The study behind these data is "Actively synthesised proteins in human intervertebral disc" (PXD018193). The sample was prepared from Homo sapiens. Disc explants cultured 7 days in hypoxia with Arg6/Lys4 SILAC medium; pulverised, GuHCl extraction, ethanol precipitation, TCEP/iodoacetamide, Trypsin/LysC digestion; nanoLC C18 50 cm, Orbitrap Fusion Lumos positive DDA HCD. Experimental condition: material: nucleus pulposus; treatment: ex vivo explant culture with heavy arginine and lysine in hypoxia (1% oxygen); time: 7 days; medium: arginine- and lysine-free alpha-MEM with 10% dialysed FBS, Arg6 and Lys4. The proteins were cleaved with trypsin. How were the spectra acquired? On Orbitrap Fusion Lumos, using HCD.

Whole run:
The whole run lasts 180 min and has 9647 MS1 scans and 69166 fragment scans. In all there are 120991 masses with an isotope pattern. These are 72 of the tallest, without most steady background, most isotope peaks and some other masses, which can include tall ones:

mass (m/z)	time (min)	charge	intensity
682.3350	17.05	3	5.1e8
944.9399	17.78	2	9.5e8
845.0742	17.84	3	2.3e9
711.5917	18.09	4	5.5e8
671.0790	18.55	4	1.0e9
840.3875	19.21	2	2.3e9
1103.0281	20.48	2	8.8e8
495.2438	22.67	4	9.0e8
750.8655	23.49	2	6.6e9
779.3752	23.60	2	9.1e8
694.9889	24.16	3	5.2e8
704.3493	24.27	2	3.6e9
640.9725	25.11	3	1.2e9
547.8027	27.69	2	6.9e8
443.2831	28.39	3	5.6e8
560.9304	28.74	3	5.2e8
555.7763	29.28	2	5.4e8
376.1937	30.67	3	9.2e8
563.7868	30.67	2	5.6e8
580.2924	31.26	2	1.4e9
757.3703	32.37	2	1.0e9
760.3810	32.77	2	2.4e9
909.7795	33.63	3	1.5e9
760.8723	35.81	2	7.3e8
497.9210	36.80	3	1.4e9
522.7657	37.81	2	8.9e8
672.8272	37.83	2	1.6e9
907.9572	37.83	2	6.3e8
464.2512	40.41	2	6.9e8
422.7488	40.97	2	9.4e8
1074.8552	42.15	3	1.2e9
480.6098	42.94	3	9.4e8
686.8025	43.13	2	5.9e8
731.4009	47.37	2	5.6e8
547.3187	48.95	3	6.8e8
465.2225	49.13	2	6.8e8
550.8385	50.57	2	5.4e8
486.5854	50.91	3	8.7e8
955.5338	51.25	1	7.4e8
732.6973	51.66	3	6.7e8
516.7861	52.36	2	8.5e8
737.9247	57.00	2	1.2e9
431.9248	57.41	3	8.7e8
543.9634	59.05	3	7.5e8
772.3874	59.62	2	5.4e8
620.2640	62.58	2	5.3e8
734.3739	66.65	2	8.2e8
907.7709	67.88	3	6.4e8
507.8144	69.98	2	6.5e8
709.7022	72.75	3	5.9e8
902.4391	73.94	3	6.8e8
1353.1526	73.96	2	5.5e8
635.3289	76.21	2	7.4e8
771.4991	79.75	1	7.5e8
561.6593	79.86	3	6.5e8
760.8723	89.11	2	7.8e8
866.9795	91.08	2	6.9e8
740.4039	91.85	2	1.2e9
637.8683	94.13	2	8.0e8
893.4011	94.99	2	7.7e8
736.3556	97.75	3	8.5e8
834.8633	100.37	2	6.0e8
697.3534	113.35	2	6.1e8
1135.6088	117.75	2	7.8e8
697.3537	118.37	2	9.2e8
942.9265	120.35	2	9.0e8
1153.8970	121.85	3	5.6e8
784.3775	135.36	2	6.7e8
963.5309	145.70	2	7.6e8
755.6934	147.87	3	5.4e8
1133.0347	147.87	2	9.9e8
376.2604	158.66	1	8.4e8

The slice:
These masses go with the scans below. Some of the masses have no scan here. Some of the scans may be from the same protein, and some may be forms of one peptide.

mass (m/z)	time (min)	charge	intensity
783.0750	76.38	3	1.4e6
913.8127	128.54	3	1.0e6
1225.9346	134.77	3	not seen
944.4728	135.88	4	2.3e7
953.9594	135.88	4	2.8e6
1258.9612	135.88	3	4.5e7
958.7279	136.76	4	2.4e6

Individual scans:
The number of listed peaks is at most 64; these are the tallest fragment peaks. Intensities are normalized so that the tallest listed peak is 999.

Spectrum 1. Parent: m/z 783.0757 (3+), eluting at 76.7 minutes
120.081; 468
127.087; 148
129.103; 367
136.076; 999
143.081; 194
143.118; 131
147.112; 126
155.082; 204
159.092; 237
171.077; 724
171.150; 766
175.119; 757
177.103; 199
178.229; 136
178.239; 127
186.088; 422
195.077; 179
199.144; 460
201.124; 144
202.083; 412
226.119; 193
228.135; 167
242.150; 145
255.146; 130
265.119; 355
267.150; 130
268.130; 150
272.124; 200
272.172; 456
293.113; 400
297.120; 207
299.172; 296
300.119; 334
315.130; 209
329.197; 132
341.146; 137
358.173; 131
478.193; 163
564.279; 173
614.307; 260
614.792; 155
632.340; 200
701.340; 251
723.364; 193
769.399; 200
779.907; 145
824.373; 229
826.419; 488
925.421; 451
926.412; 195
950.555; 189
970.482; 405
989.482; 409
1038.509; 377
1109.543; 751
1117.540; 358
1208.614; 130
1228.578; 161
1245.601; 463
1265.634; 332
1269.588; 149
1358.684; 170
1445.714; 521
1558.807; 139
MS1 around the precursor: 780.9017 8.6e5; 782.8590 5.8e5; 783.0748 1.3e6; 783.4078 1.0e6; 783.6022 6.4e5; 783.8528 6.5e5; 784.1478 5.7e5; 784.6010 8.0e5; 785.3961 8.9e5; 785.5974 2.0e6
Likeliest peptide: VVYEGQLISIQQYGHQEVTR (almost certain, 99%)
Identified fragments:
175.119	y1
632.340	y5
769.399	y6
826.419	y7
989.482	y8
1117.540	y9
1245.601	y10
1358.684	y11
1445.714	y12
723.364	y12++
1558.807	y13
779.907	y13++
199.144	b2
1228.578	y10-NH3
614.792	y10-NH3++
171.150	a2
297.120	int. EGQ-H2O
299.172	int. GQL
315.130	int. EGQ
478.193	int. YEGQ
136.076	imm Y

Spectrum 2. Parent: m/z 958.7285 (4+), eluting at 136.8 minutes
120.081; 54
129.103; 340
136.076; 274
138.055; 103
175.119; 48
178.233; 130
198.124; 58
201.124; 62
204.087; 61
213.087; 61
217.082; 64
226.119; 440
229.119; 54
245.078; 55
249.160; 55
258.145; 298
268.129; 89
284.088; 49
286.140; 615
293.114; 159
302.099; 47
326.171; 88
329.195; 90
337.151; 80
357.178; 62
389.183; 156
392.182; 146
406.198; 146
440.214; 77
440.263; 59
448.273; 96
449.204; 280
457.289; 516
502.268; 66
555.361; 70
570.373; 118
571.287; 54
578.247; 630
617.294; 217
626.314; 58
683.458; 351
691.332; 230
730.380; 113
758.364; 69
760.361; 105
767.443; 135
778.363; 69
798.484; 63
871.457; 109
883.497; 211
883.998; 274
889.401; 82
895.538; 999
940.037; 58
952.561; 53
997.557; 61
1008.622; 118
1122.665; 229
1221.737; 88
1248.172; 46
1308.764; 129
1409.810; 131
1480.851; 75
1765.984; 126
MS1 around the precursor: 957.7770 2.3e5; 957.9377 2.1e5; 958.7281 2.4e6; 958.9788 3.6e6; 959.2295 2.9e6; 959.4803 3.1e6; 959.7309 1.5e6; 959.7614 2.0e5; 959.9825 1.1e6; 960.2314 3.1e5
Likeliest peptide: [Carbamidomethyl]-VEYELSEEGDEPQYLDLPSTATSVNIPDLLPGRK (more likely than not, 70%)
Identified fragments:
457.289	y4
570.373	y5
683.458	y6
798.484	y7
895.538	y8
448.273	y8++
1008.622	y9
1122.665	y10
1221.737	y11
1308.764	y12
1409.810	y13
1480.851	y14
1765.984	y17
883.497	y17++
940.037	y18++
997.557	y19++
1248.172	y23++
286.140	b2
449.204	b3
578.247	b4
691.332	b5
778.363	b6
440.263	y4-NH3
268.129	b2-H2O
889.401	b7-H2O
129.103	a1
258.145	a2
198.124	int. PQ-CO
201.124	int. LS
213.087	int. PD
217.082	int. SE
226.119	int. PQ
229.119	int. LD
245.078	int. DE
284.088	int. EGD-H2O
293.114	int. EY
302.099	int. EGD
326.171	int. DLP
357.178	int. PSTA
389.183	int. PQY
392.182	int. YLD
406.198	int. YEL
440.214	int. NIPD
502.268	int. PQYL
617.294	int. PQYLD
730.380	int. PQYLDL
136.076	imm Y
883.998	y17++ isotope

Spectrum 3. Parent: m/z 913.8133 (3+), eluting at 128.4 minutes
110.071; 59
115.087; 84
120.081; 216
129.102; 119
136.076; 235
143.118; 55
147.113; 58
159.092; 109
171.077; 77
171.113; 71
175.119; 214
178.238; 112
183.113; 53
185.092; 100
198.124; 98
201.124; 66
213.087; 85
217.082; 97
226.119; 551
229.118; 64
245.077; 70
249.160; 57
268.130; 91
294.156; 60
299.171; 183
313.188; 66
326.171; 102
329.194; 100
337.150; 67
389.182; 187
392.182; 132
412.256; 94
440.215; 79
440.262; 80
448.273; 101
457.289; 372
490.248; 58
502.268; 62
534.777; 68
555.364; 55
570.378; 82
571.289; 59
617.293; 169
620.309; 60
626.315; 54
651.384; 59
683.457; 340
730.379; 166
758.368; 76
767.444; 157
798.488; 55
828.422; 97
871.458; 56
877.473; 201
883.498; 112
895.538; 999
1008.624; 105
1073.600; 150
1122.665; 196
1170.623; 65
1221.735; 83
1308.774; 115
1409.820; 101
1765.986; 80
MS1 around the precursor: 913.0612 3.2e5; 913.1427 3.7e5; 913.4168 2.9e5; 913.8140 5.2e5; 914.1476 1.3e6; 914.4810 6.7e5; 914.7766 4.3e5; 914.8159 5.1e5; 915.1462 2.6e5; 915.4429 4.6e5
Likeliest peptide: DEPQYLDLPSTATSVNIPDLLPGRK (almost certain, 99%)
Identified fragments:
147.113	y1
457.289	y4
570.378	y5
683.457	y6
798.488	y7
895.538	y8
448.273	y8++
1008.624	y9
1122.665	y10
1221.735	y11
1308.774	y12
1409.820	y13
1765.986	y17
883.498	y17++
245.077	b2
129.102	y1-H2O
440.262	y4-NH3
217.082	a2
326.171	int. DLP
389.182	int. PQY
392.182	int. YLD
440.215	int. NIPD
502.268	int. PQYL
617.293	int. PQYLD
730.379	int. PQYLDL
136.076	imm Y

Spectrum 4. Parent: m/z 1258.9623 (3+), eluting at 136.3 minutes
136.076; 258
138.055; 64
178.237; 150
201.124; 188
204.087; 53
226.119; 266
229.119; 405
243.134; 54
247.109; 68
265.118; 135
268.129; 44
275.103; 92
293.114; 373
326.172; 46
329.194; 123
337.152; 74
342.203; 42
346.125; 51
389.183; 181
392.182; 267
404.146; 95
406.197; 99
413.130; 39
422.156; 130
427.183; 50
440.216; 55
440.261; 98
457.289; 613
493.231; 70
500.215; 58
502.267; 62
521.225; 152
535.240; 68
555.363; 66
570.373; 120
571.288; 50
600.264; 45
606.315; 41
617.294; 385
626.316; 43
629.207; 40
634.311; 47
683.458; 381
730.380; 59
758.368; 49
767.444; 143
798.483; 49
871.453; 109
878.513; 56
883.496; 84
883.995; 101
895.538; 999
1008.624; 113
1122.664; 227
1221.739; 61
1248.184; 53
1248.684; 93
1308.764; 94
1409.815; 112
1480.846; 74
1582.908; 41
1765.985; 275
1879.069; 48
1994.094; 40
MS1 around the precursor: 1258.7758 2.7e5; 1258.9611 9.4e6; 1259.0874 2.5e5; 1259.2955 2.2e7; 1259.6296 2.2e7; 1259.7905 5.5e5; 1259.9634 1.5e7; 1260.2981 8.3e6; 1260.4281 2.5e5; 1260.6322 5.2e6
Against scan 3, the neutral mass is about 1035.45 Da heavier. Shared peaks include scan 3's y8, y9, y10, y11, y12, y13, y17 and y17++.
Likeliest peptide: VEYELSEEGDEPQYLDLPSTATSVNIPDLLPGRK (almost certain, 99%)
Identified fragments:
457.289	y4
570.373	y5
683.458	y6
798.483	y7
895.538	y8
1008.624	y9
1122.664	y10
1221.739	y11
1308.764	y12
1409.815	y13
1480.846	y14
1765.985	y17
883.496	y17++
1879.069	y18
1994.094	y19
1248.184	y23++
229.119	b2
392.182	b3
521.225	b4
634.311	b5
440.261	y4-NH3
878.513	y8-NH3
201.124	a2
493.231	a4
606.315	a5
226.119	int. PQ
243.134	int. EL
265.118	int. EY-CO
275.103	int. EY-H2O
293.114	int. EY
326.172	int. DLP
342.203	int. LDL
346.125	int. SEE
389.183	int. PQY
404.146	int. EYE-H2O
406.197	int. YEL
422.156	int. EYE
440.216	int. NIPD
502.267	int. PQYL
535.240	int. EYEL
617.294	int. PQYLD
730.380	int. PQYLDL
136.076	imm Y
883.995	y17++ isotope
1248.684	y23++ isotope

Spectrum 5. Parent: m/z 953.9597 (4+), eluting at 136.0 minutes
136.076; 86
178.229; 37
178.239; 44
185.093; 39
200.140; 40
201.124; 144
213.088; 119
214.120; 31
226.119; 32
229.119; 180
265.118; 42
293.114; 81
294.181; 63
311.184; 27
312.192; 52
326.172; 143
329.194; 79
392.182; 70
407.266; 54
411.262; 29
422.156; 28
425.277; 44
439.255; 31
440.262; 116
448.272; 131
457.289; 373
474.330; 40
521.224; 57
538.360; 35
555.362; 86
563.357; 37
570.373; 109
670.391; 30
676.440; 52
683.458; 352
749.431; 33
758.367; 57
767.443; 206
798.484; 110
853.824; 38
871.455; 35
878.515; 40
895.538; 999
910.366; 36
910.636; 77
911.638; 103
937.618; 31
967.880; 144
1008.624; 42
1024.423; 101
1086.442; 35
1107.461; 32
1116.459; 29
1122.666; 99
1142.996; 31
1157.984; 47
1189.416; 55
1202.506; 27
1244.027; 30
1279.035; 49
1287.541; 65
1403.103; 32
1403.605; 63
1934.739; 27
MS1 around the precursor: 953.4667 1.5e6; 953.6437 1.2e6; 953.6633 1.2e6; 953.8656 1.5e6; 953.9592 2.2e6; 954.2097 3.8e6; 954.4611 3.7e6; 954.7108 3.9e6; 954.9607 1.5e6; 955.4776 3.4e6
Likeliest peptide: VEYELSEEGDEPQYLDLPSTATSVNIPDLLPGRK with a calcium ion in place of two protons (+37.947 Da); the site is not settled (about even, 40%)
Identified fragments:
457.289	y4
570.373	y5
683.458	y6
798.484	y7
895.538	y8
448.272	y8++
1008.624	y9
1122.666	y10
229.119	b2
392.182	b3
521.224	b4
1189.416	b10
1934.739	b16
440.262	y4-NH3
878.515	y8-NH3
201.124	a2
185.093	int. PS
213.088	int. PD
214.120	int. VN
226.119	int. PQ
265.118	int. EY-CO
293.114	int. EY
311.184	int. PGR
326.172	int. DLP
422.156	int. EYE
439.255	int. LDLP
136.076	imm Y

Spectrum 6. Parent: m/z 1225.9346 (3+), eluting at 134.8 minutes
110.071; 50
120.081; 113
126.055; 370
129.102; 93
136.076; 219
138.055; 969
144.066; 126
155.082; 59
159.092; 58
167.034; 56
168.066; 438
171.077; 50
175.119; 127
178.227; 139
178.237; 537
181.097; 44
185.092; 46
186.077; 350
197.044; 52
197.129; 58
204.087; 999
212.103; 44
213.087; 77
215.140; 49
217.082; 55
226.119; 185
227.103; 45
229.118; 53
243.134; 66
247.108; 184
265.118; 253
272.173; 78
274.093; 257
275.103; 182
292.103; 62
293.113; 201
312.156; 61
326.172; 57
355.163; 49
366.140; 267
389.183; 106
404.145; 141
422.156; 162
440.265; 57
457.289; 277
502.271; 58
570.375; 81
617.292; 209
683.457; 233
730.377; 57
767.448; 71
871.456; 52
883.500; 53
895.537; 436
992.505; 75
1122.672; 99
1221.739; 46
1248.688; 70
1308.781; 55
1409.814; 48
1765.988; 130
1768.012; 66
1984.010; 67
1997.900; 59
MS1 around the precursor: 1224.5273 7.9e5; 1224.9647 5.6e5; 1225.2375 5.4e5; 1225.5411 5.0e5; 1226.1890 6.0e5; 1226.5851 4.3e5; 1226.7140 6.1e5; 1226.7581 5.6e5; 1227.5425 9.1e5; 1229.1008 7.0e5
Compared with scan 4, this peptide measures about 99.08 Da lighter. Recurring here: scan 4's y6, y8, y10, y11, y12, y13, y17 and y17++.
Likeliest peptide: EYELSEEGDEPQYLDLPSTATSVNIPDLLPGRK (highly likely, 90%)
Identified fragments:
457.289	y4
570.375	y5
683.457	y6
895.537	y8
1122.672	y10
1221.739	y11
1308.781	y12
1409.814	y13
1765.988	y17
883.500	y17++
293.113	b2
422.156	b3
129.102	y1-H2O
440.265	y4-NH3
275.103	b2-H2O
404.145	b3-H2O
265.118	a2
326.172	int. DLP
355.163	int. EPQ
389.183	int. PQY
502.271	int. PQYL
617.292	int. PQYLD
730.377	int. PQYLDL
136.076	imm Y

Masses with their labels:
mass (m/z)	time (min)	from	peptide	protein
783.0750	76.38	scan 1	VVYEGQLISIQQYGHQEVTR	FN1
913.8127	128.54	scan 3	DEPQYLDLPSTATSVNIPDLLPGRK	FN1
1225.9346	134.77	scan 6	EYELSEEGDEPQYLDLPSTATSVNIPDLLPGRK	FN1
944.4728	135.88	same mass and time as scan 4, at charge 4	VEYELSEEGDEPQYLDLPSTATSVNIPDLLPGRK	FN1
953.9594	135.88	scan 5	VEYELSEEGDEPQYLDLPSTATSVNIPDLLPGRK plus a calcium ion in place of two protons (+37.947 Da), site not determined (only a guess)	FN1, if the peptide is right
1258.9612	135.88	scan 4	VEYELSEEGDEPQYLDLPSTATSVNIPDLLPGRK	FN1
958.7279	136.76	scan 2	[Carbamidomethyl]-VEYELSEEGDEPQYLDLPSTATSVNIPDLLPGRK (uncertain)	FN1, if the peptide is right

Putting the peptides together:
- Scans 1, 3, 4 and 6: 4 peptides of Fibronectin (FN1, P02751). These scans cover residues 675-694 and 752-785 of its 2477 residues. Scans 2 and 5 may belong here too.